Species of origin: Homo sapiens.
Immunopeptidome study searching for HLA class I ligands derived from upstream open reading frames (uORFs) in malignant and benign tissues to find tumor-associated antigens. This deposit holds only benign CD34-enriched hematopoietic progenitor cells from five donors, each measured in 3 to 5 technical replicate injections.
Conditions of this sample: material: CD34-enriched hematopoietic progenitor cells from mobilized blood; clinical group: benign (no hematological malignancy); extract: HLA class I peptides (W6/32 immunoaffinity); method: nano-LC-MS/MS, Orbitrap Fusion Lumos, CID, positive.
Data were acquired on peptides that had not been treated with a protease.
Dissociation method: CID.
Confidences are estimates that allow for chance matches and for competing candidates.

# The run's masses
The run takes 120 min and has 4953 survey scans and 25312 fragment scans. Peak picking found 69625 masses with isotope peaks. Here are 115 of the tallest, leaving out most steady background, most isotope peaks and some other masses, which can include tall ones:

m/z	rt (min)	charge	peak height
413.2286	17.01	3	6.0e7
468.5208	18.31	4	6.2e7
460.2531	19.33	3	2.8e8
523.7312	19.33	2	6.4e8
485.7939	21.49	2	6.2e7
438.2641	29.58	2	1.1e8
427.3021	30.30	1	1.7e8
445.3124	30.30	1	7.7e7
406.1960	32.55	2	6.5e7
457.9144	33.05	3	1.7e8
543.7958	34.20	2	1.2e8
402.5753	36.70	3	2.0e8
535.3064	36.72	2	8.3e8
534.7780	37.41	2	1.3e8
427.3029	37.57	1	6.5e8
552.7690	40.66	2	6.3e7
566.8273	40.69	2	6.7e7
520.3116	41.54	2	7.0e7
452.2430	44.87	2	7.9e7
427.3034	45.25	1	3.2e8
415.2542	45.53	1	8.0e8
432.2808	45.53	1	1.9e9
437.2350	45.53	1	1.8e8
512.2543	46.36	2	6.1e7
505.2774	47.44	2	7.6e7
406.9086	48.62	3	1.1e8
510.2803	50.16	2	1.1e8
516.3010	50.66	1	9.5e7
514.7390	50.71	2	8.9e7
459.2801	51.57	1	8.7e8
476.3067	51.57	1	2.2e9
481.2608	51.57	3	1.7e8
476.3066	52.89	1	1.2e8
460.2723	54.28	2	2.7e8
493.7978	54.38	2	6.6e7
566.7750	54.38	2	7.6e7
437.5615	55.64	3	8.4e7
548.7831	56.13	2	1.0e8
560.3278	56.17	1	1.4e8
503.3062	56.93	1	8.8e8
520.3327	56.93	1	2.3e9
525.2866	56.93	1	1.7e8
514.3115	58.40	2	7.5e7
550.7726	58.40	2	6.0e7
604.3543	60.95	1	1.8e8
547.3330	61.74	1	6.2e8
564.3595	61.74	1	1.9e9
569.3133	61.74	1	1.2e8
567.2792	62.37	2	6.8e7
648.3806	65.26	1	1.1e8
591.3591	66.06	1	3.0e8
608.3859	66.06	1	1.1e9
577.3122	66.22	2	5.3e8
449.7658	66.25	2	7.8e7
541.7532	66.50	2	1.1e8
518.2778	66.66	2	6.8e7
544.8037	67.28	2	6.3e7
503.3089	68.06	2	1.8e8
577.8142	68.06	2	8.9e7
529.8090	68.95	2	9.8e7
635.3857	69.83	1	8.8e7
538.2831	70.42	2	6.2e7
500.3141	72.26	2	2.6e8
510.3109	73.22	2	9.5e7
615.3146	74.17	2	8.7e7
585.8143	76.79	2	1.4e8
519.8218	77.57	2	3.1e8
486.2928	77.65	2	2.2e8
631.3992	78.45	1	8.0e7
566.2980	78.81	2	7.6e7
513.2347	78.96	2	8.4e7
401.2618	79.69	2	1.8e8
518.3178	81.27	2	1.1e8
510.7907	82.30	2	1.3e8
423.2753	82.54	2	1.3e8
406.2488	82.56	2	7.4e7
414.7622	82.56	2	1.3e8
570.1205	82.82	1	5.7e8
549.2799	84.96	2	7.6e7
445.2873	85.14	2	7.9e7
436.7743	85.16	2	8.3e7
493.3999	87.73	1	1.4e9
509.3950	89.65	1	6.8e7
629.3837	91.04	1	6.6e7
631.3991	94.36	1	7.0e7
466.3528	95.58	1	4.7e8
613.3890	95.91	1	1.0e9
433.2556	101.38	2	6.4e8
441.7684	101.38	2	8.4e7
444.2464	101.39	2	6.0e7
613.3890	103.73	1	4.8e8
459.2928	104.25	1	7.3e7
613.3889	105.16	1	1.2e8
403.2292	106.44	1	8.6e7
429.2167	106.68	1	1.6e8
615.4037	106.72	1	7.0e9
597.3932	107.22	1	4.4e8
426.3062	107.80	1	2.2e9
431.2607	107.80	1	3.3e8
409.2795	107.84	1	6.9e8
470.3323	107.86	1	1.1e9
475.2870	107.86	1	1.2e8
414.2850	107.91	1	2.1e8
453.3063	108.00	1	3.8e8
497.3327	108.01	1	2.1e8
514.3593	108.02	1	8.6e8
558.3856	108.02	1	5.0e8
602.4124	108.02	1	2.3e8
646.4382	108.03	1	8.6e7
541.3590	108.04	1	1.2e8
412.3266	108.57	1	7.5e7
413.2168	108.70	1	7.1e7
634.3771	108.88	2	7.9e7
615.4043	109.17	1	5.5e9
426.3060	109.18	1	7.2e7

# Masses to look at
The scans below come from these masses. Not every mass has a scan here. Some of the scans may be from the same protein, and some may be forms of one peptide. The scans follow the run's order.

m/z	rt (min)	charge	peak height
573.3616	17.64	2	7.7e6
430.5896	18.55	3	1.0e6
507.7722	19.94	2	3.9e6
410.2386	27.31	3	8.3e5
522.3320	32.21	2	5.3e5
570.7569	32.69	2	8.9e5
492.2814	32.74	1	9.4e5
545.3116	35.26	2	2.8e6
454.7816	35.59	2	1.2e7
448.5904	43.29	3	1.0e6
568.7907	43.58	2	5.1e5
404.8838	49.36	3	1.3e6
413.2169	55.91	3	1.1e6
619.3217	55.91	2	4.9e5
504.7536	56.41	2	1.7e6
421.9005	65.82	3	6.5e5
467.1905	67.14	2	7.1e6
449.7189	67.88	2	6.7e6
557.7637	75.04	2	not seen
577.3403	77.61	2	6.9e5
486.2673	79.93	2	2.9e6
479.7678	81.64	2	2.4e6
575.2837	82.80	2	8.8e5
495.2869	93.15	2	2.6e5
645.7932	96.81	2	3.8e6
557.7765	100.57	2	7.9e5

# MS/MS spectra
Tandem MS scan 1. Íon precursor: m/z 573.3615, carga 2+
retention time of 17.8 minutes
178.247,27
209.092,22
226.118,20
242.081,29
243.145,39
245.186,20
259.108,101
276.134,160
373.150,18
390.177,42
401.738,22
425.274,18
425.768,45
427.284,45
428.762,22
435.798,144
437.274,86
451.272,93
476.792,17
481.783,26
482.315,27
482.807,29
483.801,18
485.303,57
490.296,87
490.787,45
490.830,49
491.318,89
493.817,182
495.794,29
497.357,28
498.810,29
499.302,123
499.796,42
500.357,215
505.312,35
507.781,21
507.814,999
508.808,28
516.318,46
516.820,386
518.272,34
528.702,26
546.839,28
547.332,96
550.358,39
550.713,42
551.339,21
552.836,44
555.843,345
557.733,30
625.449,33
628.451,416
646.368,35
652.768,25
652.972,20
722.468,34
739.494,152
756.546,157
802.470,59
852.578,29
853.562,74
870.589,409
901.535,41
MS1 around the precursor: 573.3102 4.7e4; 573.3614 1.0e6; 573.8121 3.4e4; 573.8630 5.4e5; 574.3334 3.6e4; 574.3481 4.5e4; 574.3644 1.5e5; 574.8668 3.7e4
Fragment matches: y2 +LL = 245.19 | y4 +RV = 500.36 | y5 +K = 628.45 | y6 +K = 756.55 | y7 +N = 870.59 | y7++ = 435.80 | b2 +FQ = 276.13 | b3 +N = 390.18 | b4 +K = 518.27 | b5 +K = 646.37 | b6 +R = 802.47 | b6++ = 401.74 | b7 +V = 901.54 | b7++ = 451.27 | b8++ +L = 507.81 | y7-NH3 = 853.56 | y7-NH3++ = 427.28 | y8-NH3++ = 491.32 | b2-NH3 = 259.11 | b3-NH3 = 373.15 | b8-H2O++ = 498.81 | b8-NH3++ = 499.30 | internal-NK = 243.15 | internal-KRVL = 497.36
Proposed sequence: FQNKKRVLL
Confidence in the match: 0.99

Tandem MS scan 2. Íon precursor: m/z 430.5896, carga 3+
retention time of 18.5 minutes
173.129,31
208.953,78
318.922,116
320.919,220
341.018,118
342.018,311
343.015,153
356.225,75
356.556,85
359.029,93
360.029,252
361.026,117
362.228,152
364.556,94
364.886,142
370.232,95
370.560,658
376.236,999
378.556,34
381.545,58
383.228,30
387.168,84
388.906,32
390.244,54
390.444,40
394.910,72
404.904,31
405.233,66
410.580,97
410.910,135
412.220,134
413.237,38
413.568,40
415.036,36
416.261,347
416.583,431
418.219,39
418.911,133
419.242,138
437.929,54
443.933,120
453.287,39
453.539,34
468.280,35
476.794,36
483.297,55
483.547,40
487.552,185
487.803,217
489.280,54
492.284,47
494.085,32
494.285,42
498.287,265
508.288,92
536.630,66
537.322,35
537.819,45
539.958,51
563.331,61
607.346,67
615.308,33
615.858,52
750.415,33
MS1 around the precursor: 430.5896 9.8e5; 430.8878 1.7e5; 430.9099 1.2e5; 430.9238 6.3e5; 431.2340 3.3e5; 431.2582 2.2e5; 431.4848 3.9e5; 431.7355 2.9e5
Fragment matches: y4 = 508.29 | y6 +LE = 750.42 | y8++ +AR = 489.28 | y9+++ +R = 378.56 | b8++ = 476.79 | b6-NH3++ = 383.23 | b8-NH3++ = 468.28
Proposed sequence: RRARLEGLRY
Confidence in the match: 0.90

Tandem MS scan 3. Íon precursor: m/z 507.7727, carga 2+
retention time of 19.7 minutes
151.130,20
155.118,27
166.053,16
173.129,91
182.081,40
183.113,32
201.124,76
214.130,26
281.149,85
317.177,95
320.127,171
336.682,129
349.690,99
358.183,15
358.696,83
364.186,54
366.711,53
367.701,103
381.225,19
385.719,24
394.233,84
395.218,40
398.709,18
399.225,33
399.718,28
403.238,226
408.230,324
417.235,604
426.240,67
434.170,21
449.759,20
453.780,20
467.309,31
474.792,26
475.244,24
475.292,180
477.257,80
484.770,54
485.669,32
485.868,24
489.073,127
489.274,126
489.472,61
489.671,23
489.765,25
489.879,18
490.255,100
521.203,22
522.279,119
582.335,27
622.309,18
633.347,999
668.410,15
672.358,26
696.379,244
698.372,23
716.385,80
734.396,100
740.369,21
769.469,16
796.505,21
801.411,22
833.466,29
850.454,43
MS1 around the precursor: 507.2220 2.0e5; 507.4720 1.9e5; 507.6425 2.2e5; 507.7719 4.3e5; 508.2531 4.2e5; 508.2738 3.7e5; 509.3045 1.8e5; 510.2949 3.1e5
Fragment matches: y1 +Y = 182.08 | y2 +V = 281.15 | y7 = 801.41 | b2 +GR = 214.13 | b4 +GS = 358.18 | b6 +FK = 633.35 | b6++ = 317.18 | b7 +T = 734.40 | b7++ = 367.70 | b8 +V = 833.47 | b8++ = 417.24 | y3-H2O = 364.19 | b7-H2O = 716.39 | b7-H2O++ = 358.70 | b8-H2O++ = 408.23 | internal-TV-CO = 173.13 | internal-TV-H2O = 183.11 | internal-TV = 201.12
Proposed sequence: GRGSFKTVY
Confidence in the match: 0.99
Probably mixed in: GRAPISNPGM[+15.9949] (2+, m/z 508.25): y1 = 166.05 | y3 = 320.13 | y4 = 434.17 | y5 = 521.20 | b6 = 582.34 | b7 = 696.38 | b9 = 850.45

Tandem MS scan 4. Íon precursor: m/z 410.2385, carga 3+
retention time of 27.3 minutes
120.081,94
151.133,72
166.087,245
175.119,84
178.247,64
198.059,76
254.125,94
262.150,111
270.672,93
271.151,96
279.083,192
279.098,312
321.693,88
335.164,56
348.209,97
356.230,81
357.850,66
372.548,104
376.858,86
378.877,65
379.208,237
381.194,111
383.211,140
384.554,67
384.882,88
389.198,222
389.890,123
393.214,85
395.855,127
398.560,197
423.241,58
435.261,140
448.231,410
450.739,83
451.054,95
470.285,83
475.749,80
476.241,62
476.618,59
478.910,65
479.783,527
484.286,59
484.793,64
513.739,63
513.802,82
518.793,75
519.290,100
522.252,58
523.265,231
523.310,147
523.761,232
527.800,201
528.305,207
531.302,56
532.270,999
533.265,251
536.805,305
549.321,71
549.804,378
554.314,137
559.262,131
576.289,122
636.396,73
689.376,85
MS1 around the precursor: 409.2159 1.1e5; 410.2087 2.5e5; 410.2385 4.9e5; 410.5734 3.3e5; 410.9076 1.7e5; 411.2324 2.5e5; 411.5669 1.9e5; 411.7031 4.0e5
Fragment matches: y1 +R = 175.12 | y2 +S = 262.15 | y3 +W = 448.23 | y4 +Q = 576.29 | y5 +L = 689.38 | y6++ +R = 423.24 | y7++ +I = 479.78 | b2 +NR = 271.15 | b4++ +IR = 270.67 | b7++ +LQW = 484.29 | b8++ +S = 527.80 | y4-NH3 = 559.26 | y8-NH3++ = 549.32 | b2-NH3 = 254.13 | b4-NH3 = 523.31 | b5-NH3 = 636.40 | b8-H2O++ = 518.79 | b8-NH3++ = 519.29 | b8++ isotope = 528.31
Proposed sequence: NRIRLQWSR
Confidence in the match: 0.99

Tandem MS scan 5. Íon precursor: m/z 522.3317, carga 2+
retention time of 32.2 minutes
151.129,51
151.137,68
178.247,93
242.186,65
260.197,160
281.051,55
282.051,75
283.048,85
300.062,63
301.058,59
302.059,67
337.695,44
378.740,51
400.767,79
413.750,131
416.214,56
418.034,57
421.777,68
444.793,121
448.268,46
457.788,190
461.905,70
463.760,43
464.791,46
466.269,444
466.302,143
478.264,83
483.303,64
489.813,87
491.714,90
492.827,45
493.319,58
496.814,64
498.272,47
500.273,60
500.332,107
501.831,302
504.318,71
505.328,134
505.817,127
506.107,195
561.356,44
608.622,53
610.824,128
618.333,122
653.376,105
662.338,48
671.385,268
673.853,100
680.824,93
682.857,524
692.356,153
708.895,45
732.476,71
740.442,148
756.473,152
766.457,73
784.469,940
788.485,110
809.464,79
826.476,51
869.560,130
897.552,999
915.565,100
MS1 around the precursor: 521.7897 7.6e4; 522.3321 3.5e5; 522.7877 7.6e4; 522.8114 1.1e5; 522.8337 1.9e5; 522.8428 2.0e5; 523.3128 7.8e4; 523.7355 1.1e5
Fragment matches: y2 +LK = 260.20 | y5 +STI = 561.36 | y7 +NL = 788.49 | b4 = 483.30 | b6 +ST = 671.39 | b7 +I = 784.47 | b8 +L = 897.55 | y2-H2O = 242.19 | b6-H2O = 653.38 | b7-H2O = 766.46 | a7 = 756.47 | a8 = 869.56 | internal-NLST = 416.21
Proposed sequence: VRNLSTILK
Confidence in the match: 0.99

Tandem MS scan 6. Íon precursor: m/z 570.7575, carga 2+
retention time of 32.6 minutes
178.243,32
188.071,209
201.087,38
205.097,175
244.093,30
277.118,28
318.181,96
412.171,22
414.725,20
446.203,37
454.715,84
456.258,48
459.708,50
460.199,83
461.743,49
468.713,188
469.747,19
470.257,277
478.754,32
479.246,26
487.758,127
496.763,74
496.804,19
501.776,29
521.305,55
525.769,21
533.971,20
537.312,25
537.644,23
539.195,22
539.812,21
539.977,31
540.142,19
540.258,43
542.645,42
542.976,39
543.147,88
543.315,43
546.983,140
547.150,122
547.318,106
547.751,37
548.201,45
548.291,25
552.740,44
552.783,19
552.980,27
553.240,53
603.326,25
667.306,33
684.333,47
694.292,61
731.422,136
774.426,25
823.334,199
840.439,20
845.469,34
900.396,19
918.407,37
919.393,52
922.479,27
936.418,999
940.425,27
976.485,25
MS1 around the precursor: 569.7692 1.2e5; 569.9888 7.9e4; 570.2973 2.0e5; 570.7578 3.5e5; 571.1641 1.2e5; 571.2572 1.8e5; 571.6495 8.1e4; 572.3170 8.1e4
Fragment matches: y1 +W = 205.10 | y2 +L = 318.18 | y8 = 940.43 | b2 +AE = 201.09 | b7 = 694.29 | b8 +E = 823.33 | b8++ = 412.17 | b9 +L = 936.42 | b9++ = 468.71 | b9-H2O = 918.41 | b9-NH3 = 919.39 | b9-H2O++ = 459.71 | b9-NH3++ = 460.20
Proposed sequence: AEGHGNQELW
Confidence in the match: 0.90

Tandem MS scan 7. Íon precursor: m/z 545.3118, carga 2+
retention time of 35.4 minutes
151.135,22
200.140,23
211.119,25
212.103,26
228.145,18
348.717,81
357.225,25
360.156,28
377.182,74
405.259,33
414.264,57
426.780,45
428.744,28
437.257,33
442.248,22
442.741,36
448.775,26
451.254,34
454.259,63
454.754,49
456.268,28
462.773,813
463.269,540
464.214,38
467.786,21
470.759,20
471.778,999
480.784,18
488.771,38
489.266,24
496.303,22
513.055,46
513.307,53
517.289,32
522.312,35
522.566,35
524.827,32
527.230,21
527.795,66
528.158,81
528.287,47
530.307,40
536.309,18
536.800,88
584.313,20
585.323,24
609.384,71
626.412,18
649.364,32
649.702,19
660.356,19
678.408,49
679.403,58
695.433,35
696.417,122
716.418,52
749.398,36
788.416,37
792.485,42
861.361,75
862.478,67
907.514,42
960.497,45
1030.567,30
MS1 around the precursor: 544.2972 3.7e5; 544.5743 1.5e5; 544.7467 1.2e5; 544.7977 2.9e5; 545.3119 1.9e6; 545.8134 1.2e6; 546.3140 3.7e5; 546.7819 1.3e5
Fragment matches: y6 = 749.40 | y7 +L = 862.48 | b2 +AR = 228.15 | b6 = 696.42 | b6++ = 348.72 | b7++ +I = 405.26 | b8++ +D = 462.77 | b2-NH3 = 211.12 | b5-H2O = 522.31 | b6-H2O = 678.41 | b6-NH3 = 679.40 | b7-NH3 = 792.49 | b8-NH3 = 907.51 | b8-NH3++ = 454.26 | precursor-H2O++ = 536.31 | precursor-NH3++ = 536.80
Proposed sequence: ARLAQRIDF
Confidence in the match: 0.99

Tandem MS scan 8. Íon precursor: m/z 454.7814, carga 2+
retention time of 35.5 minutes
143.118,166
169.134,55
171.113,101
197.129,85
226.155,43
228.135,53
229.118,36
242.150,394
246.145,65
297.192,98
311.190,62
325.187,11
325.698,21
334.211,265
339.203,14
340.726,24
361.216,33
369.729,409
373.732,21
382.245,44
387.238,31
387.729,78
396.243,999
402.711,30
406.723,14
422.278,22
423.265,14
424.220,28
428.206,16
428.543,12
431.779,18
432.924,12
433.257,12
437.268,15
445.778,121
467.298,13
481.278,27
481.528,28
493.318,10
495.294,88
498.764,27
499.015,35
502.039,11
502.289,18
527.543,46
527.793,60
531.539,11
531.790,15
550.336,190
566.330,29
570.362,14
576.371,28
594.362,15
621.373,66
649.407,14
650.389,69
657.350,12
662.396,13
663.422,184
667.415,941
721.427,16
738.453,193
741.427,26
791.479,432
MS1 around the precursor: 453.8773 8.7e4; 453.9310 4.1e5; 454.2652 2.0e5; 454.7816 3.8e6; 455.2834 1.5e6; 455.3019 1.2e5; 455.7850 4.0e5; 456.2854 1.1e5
Fragment matches: y2 +QV = 246.15 | y5 +KPV = 570.36 | y6 +P = 667.42 | y6++ = 334.21 | y7 +A = 738.45 | y7++ = 369.73 | b2 +GL = 171.11 | b3 +A = 242.15 | b4 +P = 339.20 | b5 +K = 467.30 | b7 +PV = 663.42 | b8 +Q = 791.48 | b8++ = 396.24 | y2-H2O = 228.14 | y2-NH3 = 229.12 | y6-NH3 = 650.39 | y6-NH3++ = 325.70 | y7-NH3 = 721.43 | y7-NH3++ = 361.22 | b8-H2O++ = 387.24 | b8-NH3++ = 387.73 | a2 = 143.12 | precursor-H2O++ = 445.78 | internal-PV-CO = 169.13 | internal-PV = 197.13 | internal-PK = 226.16 | internal-APK = 297.19 | internal-PVQ = 325.19 | internal-PKPV = 422.28 | internal-PKPVQ = 550.34
Proposed sequence: GLAPKPVQV
Confidence in the match: 0.99

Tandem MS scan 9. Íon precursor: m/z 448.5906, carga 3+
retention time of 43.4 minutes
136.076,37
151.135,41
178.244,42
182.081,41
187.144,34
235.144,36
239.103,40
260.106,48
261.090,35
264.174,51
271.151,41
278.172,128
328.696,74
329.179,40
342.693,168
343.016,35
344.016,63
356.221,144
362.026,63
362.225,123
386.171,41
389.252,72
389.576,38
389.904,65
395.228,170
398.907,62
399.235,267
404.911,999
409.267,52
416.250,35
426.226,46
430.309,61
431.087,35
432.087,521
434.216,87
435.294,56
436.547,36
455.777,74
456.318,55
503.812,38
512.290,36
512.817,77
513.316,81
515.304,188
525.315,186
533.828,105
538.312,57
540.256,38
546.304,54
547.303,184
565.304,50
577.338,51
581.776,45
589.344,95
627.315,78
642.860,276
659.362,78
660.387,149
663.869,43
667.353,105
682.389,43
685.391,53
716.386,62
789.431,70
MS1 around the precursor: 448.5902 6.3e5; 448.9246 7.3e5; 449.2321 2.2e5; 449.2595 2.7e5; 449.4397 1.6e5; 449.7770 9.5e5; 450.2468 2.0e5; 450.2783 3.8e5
Fragment matches: y3 +RQM = 434.22 | y4 +L = 547.30 | y5 +L = 660.39 | y6 +E = 789.43 | b4++ = 278.17 | b5++ +E = 342.69 | b6++ +L = 399.24 | b7++ +L = 455.78 | b8++ +R = 533.83 | y2-H2O = 260.11 | y2-NH3 = 261.09 | b3-NH3 = 409.27 | b4-NH3 = 538.31 | b5-NH3 = 667.35 | b8-NH3++ = 525.32 | b9-NH3++ = 589.34 | internal-ELL = 356.22
Proposed sequence: RRLEELLRQM
Confidence in the match: 0.99

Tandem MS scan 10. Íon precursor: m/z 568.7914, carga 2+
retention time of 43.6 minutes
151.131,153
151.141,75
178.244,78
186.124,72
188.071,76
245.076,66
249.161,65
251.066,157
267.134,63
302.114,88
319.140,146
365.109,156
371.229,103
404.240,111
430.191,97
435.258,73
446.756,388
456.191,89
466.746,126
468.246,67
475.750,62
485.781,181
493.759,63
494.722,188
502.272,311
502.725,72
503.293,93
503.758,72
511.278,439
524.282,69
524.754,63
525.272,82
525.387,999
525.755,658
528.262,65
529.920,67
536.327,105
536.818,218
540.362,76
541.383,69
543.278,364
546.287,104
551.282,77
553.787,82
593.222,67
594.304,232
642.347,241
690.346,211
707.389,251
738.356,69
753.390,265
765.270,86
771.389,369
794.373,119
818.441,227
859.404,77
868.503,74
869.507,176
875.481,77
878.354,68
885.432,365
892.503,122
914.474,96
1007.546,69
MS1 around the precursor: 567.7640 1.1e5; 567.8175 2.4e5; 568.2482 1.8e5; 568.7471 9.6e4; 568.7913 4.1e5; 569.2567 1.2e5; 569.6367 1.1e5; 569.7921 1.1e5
Fragment matches: y2 +NW = 319.14 | y4 +FK = 594.30 | y5 +I = 707.39 | y7 +GK = 892.50 | y7++ = 446.76 | y8++ +E = 511.28 | b2 +DE = 245.08 | b4 +GK = 430.19 | b5 +I = 543.28 | b6 +F = 690.35 | b7 +K = 818.44 | b8++ +N = 466.75 | y2-NH3 = 302.11 | y7-NH3 = 875.48 | y8-H2O++ = 502.27 | b5-H2O = 525.27 | b8-H2O = 914.47
Proposed sequence: DEGKIFKNW
Confidence in the match: 0.99

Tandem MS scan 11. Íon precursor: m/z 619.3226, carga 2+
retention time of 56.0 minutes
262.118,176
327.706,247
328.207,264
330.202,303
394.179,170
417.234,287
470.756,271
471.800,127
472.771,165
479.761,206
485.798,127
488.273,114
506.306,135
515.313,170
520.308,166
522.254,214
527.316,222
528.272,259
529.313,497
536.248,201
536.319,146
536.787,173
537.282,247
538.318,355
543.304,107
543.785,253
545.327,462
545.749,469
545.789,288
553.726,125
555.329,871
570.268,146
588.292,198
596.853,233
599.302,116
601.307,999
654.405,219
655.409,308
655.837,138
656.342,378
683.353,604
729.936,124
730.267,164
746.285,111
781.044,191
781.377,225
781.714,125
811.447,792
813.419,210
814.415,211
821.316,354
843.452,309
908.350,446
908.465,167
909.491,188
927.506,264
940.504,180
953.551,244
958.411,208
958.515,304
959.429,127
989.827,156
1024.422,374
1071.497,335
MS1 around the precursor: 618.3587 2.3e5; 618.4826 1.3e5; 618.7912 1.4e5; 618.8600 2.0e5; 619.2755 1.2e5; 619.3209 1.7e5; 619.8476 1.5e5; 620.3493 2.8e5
Fragment matches: b4 = 570.27 | b5 +L = 683.35 | b6 +K = 811.45 | b7 +F = 958.52 | b7++ = 479.76 | b8++ +N = 536.79 | y2-H2O = 262.12 | y4-H2O = 537.28 | y6-NH3 = 814.42 | b7-H2O = 940.50 | b7-H2O++ = 470.76 | b8-NH3++ = 528.27
Proposed sequence: SRYYLKFNF
Confidence in the match: 0.99

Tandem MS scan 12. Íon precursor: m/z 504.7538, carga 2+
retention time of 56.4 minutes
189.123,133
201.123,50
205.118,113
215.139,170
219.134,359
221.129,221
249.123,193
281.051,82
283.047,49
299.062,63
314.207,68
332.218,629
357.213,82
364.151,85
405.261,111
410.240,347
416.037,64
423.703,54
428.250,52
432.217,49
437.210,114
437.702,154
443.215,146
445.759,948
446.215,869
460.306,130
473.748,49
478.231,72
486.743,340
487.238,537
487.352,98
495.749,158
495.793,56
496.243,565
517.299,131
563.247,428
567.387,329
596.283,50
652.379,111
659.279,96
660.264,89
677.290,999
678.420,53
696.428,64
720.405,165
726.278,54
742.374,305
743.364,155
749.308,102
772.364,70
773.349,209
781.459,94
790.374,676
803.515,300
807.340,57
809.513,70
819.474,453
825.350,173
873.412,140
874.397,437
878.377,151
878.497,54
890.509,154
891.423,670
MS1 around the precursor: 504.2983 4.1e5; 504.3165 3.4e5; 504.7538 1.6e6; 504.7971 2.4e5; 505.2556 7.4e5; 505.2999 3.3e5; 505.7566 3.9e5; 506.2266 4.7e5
Fragment matches: y2 +TV = 219.13 | y3 +L = 332.22 | y5 +AN = 517.30 | b2 +TF = 249.12 | b3 +D = 364.15 | b5 +QA = 563.25 | b6 +N = 677.29 | b7 +L = 790.37 | b8 +T = 891.42 | y2-H2O = 201.12 | y3-H2O = 314.21 | y4-H2O = 428.25 | y7-H2O = 742.37 | y7-NH3 = 743.36 | b6-H2O = 659.28 | b6-NH3 = 660.26 | b7-H2O = 772.36 | b7-NH3 = 773.35 | b8-H2O = 873.41 | b8-NH3 = 874.40 | a2 = 221.13 | precursor-H2O++ = 495.75 | precursor-NH3++ = 496.24 | internal-LT = 215.14
Proposed sequence: TFDQANLTV
Confidence in the match: 0.99

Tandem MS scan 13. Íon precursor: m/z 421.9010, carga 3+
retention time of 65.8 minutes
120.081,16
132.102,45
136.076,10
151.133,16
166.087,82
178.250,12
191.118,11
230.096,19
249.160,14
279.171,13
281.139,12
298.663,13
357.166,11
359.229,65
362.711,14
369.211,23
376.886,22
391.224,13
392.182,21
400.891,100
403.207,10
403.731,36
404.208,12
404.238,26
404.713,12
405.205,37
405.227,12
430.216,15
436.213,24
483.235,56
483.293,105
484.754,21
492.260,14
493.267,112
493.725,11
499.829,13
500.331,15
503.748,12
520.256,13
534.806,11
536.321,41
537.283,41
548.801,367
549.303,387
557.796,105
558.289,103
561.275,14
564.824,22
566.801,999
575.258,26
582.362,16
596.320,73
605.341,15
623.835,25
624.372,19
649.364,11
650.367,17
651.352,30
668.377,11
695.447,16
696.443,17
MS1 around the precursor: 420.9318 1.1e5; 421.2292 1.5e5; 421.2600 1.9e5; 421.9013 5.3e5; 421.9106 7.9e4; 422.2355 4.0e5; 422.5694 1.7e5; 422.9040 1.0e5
Fragment matches: y1 +L = 132.10 | y2 +F = 279.17 | y5 +KFN = 668.38 | b3 +RYY = 483.24 | b4 +L = 596.32 | b4++ = 298.66 | b5++ +K = 362.71 | b7++ +FN = 493.27 | b8++ +F = 566.80 | y5-NH3 = 651.35 | b7-NH3++ = 484.75 | b8-H2O++ = 557.80 | b8-NH3++ = 558.29 | internal-KFNF = 537.28 | imm. F = 120.08 | imm. Y = 136.08
Proposed sequence: RYYLKFNFL
Confidence in the match: 0.99
Probably mixed in: GLIAGAVIGA (2+, m/z 421.26): y4 = 359.23 | b6 = 483.29 | b7 = 582.36 | b8 = 695.45

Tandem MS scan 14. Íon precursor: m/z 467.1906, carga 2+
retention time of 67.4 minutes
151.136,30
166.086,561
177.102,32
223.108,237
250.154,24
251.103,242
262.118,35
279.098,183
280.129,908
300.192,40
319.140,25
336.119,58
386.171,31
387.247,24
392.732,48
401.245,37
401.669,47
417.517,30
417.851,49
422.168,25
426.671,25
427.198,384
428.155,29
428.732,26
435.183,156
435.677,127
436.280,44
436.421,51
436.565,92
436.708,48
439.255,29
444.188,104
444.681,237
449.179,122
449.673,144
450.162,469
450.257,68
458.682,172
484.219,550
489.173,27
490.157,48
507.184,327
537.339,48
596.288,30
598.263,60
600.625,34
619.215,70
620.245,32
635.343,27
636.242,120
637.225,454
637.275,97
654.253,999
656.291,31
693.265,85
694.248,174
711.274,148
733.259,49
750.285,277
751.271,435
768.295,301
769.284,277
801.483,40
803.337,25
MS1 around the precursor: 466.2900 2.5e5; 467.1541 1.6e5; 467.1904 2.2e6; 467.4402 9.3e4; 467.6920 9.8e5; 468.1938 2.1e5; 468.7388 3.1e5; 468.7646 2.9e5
Fragment matches: y1 +F = 166.09 | y2 +G = 223.11 | y3 +G = 280.13 | y4 +F = 427.20 | y5 +G = 484.22 | y6 +N = 598.26 | b2 +DY = 279.10 | b3 +G = 336.12 | b4 +N = 450.16 | b5 +G = 507.18 | b6 +F = 654.25 | b7 +G = 711.27 | b8 +G = 768.30 | y3-H2O = 262.12 | b5-H2O = 489.17 | b5-NH3 = 490.16 | b6-H2O = 636.24 | b6-NH3 = 637.23 | b7-H2O = 693.27 | b7-NH3 = 694.25 | b8-H2O = 750.29 | b8-NH3 = 751.27 | a2 = 251.10 | a4 = 422.17 | precursor-NH3++ = 458.68 | internal-NGF = 319.14
Proposed sequence: DYGNGFGGF
Confidence in the match: 0.99

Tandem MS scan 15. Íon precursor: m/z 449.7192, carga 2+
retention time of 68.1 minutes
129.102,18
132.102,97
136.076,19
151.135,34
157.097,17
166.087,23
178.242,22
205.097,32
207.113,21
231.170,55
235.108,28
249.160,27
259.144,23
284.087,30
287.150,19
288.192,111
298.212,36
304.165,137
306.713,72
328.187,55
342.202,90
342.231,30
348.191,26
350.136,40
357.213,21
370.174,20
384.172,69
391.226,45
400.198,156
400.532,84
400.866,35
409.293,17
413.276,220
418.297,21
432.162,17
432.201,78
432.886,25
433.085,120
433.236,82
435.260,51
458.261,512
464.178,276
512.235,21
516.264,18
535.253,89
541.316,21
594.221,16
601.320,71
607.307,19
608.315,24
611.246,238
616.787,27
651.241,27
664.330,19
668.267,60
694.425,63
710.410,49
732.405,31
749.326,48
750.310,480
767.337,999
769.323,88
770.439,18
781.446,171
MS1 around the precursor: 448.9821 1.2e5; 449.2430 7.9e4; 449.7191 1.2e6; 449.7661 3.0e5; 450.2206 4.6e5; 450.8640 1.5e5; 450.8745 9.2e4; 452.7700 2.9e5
Fragment matches: y1 +L = 132.10 | y2 +V = 231.17 | y3 +G = 288.19 | y4 +F = 435.26 | y6 +DN = 664.33 | b2 +AY = 235.11 | b3 +D = 350.14 | b4 +N = 464.18 | b5 +F = 611.25 | b6 +G = 668.27 | b7 +V = 767.34 | b5-NH3 = 594.22 | b6-NH3 = 651.24 | b7-H2O = 749.33 | b7-NH3 = 750.31 | a2 = 207.11 | internal-GV-CO = 129.10 | internal-GV = 157.10 | internal-FG = 205.10 | internal-FGV = 304.17 | imm. Y = 136.08
Proposed sequence: AYDNFGVL
Confidence in the match: 0.99
Probably mixed in: LLDVPTAAV (2+, m/z 449.77): b3 = 342.20 | y5 = 458.26 | b7 = 710.41 | b8 = 781.45

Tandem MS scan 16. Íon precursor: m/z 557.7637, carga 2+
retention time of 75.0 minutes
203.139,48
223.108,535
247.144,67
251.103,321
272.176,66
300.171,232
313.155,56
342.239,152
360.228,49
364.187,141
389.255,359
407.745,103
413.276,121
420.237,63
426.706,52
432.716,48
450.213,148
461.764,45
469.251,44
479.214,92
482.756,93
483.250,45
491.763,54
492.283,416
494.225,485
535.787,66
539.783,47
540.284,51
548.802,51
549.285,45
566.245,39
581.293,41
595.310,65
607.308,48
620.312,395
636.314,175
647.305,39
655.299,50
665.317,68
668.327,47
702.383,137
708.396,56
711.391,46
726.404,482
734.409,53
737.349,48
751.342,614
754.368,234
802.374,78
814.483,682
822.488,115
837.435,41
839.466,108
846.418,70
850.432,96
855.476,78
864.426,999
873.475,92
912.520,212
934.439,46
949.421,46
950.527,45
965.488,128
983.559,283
Fragment matches: y2 +FF = 313.16 | y3 +H = 450.21 | y4 +V = 549.29 | y5 +S = 636.31 | y6 +D = 751.34 | y7 +L = 864.43 | y7++ = 432.72 | b2 +SY = 251.10 | b3 +L = 364.19 | b4 +D = 479.21 | b5 +S = 566.25 | b6 +V = 665.32 | b7 +H = 802.37 | y7-H2O = 846.42 | b6-H2O = 647.31 | a2 = 223.11
Proposed sequence: SYLDSVHFF
Confidence in the match: 0.99
Probably mixed in: KLFPDTPLAL (2+, m/z 557.83): y2 = 203.14 | b3 = 389.26 | y4 = 413.28 | b6 = 702.38 | y7 = 726.40 | y8 = 873.48 | b8 = 912.52 | b9 = 983.56

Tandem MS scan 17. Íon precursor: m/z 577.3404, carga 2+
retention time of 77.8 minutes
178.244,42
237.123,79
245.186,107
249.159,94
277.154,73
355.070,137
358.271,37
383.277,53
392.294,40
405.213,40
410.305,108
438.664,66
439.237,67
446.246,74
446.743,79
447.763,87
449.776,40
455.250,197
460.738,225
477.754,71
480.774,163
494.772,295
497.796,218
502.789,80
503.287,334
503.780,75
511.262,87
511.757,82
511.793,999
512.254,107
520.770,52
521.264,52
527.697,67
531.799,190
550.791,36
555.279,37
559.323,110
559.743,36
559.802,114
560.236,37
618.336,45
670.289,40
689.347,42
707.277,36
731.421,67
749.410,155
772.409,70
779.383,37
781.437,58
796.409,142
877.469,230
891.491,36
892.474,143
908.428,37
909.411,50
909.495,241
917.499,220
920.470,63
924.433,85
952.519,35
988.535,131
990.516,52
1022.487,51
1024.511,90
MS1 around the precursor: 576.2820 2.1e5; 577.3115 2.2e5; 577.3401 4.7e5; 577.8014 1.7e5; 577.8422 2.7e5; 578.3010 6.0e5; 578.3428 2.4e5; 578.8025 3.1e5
Fragment matches: y2 +LL = 245.19 | y3 +L = 358.27 | b6 = 796.41 | b7 +L = 909.50 | b7++ = 455.25 | b8++ +L = 511.79 | b6-NH3 = 779.38 | b7-H2O = 891.49 | b7-NH3 = 892.47 | b7-H2O++ = 446.25 | b8-H2O++ = 502.79 | internal-WPEV = 512.25 | b7-H2O++ isotope = 446.74
Proposed sequence: QRWPEVLLL
Confidence in the match: 0.90
Probably mixed in: IYQGRLWAF (2+, m/z 577.31): y2 = 237.12 | b2 = 277.15 | b3 = 405.21 | b5 = 618.34 | b6 = 731.42 | y6 = 749.41 | y7 = 877.47 | b7 = 917.50 | b8 = 988.54

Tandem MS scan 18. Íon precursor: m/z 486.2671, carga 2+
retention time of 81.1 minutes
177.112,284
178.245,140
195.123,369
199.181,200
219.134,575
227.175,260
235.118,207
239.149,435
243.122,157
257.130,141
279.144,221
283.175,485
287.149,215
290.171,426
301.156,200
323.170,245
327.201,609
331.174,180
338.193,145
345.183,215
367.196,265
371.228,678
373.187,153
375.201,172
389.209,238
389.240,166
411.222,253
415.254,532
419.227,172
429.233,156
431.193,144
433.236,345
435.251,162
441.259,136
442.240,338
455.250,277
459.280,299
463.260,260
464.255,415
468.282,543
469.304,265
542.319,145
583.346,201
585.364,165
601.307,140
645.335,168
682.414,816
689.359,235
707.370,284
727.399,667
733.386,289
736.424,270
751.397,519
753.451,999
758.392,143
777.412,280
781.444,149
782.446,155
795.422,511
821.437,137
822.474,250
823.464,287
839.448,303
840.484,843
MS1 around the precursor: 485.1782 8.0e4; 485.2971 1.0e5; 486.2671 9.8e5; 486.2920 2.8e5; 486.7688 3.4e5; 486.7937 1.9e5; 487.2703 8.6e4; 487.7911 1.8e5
Fragment matches: none
Proposed sequence: none found

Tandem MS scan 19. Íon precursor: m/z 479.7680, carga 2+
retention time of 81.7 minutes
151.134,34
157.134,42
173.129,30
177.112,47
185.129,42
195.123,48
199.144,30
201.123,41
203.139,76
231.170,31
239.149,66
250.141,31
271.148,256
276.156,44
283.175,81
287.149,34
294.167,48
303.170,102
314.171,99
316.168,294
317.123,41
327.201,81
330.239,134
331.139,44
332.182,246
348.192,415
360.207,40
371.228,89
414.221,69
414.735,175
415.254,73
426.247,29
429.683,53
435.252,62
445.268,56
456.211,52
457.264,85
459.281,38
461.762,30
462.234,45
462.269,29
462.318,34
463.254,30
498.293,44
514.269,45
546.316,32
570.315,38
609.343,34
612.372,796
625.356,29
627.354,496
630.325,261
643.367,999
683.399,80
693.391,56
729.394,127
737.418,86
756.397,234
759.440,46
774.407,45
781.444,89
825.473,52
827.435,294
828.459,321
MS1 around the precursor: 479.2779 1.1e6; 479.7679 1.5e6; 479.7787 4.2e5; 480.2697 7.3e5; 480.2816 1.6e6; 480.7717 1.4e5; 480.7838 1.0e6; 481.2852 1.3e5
Fragment matches: y2 +AL = 203.14 | y3 +E = 332.18 | y4 +L = 445.27 | y5 +T = 546.32 | y6 +P = 643.37 | y7 +M = 774.41 | b2 +AL = 185.13 | b3 +M = 316.17 | b5 +PT = 514.27 | b6 +L = 627.35 | b7 +E = 756.40 | b8 +A = 827.44 | y3-H2O = 314.17 | y6-H2O = 625.36 | b6-H2O = 609.34 | a2 = 157.13
Proposed sequence: ALMPTLEAL
Confidence in the match: 0.99
Probably mixed in: SLFPGQVVI (2+, m/z 480.28): b2 = 201.12 | y2 = 231.17 | y3 = 330.24 | b3 = 348.19 | y6 = 612.37 | b6 = 630.33 | b7 = 729.39 | y7 = 759.44 | b8 = 828.46

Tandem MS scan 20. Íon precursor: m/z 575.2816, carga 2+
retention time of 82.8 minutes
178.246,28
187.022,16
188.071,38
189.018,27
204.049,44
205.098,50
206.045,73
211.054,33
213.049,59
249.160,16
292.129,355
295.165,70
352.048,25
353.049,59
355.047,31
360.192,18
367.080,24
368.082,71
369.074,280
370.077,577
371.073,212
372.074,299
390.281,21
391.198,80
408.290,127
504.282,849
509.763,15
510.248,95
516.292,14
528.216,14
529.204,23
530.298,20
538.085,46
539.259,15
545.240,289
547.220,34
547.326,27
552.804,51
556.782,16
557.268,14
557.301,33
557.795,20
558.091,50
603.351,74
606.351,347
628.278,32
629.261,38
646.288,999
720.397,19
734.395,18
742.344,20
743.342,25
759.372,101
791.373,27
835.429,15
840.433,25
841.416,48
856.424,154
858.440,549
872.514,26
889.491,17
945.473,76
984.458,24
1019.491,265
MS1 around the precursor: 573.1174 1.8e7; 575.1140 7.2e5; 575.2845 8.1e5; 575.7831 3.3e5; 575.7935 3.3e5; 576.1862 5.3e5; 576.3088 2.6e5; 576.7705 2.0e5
Fragment matches: y1 +W = 205.10 | y2 +S = 292.13 | y3 +V = 391.20 | y4 +L = 504.28 | y5 +V = 603.35 | y6 +M = 734.40 | b5 = 547.22 | b6 +V = 646.29 | b7 +L = 759.37 | b8 +V = 858.44 | b9 +S = 945.47 | b5-H2O = 529.20 | b6-H2O = 628.28 | b6-NH3 = 629.26 | b7-NH3 = 742.34 | b8-H2O = 840.43 | b8-NH3 = 841.42
Proposed sequence: NEATMVLVSW
Confidence in the match: 0.99
Probably mixed in: ALMDNPTLYL (2+, m/z 575.79): y2 = 295.17 | b5 = 545.24 | y5 = 606.35 | y6 = 720.40 | b7 = 743.34 | b8 = 856.42 | b9 = 1019.49

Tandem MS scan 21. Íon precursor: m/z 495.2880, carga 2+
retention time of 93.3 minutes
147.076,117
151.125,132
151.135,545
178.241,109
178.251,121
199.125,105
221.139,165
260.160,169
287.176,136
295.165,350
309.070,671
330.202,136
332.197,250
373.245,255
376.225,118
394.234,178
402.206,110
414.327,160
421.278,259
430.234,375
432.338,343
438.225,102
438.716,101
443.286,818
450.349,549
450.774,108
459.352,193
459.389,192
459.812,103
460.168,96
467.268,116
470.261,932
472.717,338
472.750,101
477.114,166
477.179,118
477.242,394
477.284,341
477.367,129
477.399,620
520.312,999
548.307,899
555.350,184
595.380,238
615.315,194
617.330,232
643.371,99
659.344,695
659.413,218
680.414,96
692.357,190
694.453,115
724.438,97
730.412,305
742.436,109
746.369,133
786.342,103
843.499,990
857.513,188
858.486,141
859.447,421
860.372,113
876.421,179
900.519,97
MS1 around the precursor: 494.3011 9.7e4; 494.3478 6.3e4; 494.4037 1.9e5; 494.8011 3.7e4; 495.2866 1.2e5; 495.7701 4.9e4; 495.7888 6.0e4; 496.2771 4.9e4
Fragment matches: y2 +GA = 147.08 | y3 +I = 260.16 | y4 +L = 373.25 | y5 +F = 520.31 | y7 +GD = 692.36 | b5 = 470.26 | b6 +F = 617.33 | b7 +L = 730.41 | b8 +I = 843.50 | b9 +G = 900.52
Proposed sequence: ALIGDFLIGA
Confidence in the match: 0.99

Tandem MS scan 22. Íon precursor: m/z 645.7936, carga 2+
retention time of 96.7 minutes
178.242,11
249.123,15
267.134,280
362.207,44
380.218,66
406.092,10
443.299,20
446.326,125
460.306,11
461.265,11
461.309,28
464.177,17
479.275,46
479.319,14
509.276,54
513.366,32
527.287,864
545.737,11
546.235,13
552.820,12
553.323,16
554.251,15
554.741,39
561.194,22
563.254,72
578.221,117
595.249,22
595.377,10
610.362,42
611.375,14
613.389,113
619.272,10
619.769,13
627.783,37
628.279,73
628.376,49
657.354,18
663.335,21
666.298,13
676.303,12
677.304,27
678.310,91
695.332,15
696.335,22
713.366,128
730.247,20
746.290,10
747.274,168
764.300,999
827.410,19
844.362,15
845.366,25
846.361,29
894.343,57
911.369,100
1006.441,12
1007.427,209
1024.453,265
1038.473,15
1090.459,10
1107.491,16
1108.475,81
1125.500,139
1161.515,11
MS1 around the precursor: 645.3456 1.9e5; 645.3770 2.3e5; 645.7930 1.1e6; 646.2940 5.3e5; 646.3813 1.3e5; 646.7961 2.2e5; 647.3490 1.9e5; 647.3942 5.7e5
Fragment matches: y2 +TF = 267.13 | y3 +I = 380.22 | y4 +F = 527.29 | y5 +W = 713.37 | y6 +N = 827.41 | b4 = 464.18 | b5 +N = 578.22 | b6 +W = 764.30 | b7 +F = 911.37 | b8 +I = 1024.45 | b9 +T = 1125.50 | y2-H2O = 249.12 | y3-H2O = 362.21 | y4-H2O = 509.28 | y8-H2O = 1038.47 | b5-NH3 = 561.19 | b6-H2O = 746.29 | b6-NH3 = 747.27 | b7-NH3 = 894.34 | b8-H2O = 1006.44 | b8-NH3 = 1007.43 | b9-H2O = 1107.49 | b9-NH3 = 1108.48
Proposed sequence: AYNDNWFITF
Confidence in the match: 0.99

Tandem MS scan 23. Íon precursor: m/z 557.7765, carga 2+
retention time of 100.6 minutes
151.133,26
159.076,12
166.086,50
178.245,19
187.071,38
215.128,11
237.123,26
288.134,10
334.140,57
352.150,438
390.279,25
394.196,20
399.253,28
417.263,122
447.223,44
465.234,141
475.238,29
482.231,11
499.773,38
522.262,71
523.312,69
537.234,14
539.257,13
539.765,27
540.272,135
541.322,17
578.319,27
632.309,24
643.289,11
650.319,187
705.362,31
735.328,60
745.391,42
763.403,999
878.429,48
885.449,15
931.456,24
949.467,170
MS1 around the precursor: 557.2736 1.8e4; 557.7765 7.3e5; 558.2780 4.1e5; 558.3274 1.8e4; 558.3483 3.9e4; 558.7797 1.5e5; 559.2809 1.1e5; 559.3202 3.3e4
Fragment matches: y1 +F = 166.09 | y2 +A = 237.12 | y3 +D = 352.15 | y4 +L = 465.23 | y5 +I = 578.32 | b4 = 537.23 | b5 +I = 650.32 | b6 +L = 763.40 | b7 +D = 878.43 | b8 +A = 949.47 | y3-H2O = 334.14 | y4-H2O = 447.22 | b5-H2O = 632.31 | b6-H2O = 745.39 | b8-H2O = 931.46 | internal-DA-CO = 159.08 | internal-DA = 187.07
Proposed sequence: EYPFILDAF
Confidence in the match: 0.99

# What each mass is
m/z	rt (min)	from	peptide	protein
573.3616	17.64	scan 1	FQNKKRVLL	RPS11
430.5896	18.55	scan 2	RRARLEGLRY	NBEAL2
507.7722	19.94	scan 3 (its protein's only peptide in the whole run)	GRGSFKTVY	WNK1 (or a close relative) (rests on one peptide)
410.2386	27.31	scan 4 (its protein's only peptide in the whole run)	NRIRLQWSR	ARFGEF2 (rests on one peptide)
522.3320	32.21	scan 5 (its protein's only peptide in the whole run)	VRNLSTILK	RAD1 (rests on one peptide)
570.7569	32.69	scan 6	AEGHGNQELW	NBEAL2
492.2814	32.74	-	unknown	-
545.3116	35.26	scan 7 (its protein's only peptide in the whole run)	ARLAQRIDF	MED17 (rests on one peptide)
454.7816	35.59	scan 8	GLAPKPVQV	NBEAL2
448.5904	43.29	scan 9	RRLEELLRQM	MTREX
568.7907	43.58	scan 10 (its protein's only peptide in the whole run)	DEGKIFKNW	MPHOSPH9 (rests on one peptide)
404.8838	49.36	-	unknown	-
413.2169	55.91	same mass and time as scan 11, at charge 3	SRYYLKFNF	KCTD12
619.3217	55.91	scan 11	SRYYLKFNF	KCTD12
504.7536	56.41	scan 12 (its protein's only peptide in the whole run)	TFDQANLTV	LGALS1 (rests on one peptide)
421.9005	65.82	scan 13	RYYLKFNFL	KCTD12
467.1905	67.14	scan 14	DYGNGFGGF	HNRNPA0
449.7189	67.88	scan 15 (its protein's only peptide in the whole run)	AYDNFGVL	CALR (rests on one peptide)
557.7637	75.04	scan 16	SYLDSVHFF	EP300
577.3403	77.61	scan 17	QRWPEVLLL	TRANK1
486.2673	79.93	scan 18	unknown	-
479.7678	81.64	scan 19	ALMPTLEAL	EP300 (or a close relative)
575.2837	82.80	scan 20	NEATMVLVSW	SLC1A5 (or a close relative)
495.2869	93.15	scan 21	ALIGDFLIGA	TUBGCP2
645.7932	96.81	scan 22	AYNDNWFITF	LARP4B
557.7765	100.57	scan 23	EYPFILDAF	MTREX

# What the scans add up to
- Scans 2, 6 and 8: 3 peptides of Neurobeachin-like protein 2 (NBEAL2, Q6ZNJ1). These scans cover residues 1536-1545, 1776-1785 and 2540-2548 of its 2754 residues.
- Scans 9 and 23: 2 peptides of Exosome RNA helicase MTR4 (MTREX, P42285). These scans cover residues 135-143 and 998-1007 of its 1042 residues.
- Scans 11 and 13: 2 peptides of BTB/POZ domain-containing protein KCTD12 (KCTD12, Q96CX2). These scans cover residues 268-277 of its 325 residues.
- Scans 16 and 19: 2 peptides of Histone acetyltransferase p300 (EP300, Q09472). These scans cover residues 1057-1065 and 1396-1404 of its 2414 residues. 1 of the peptides could also come from a close relative.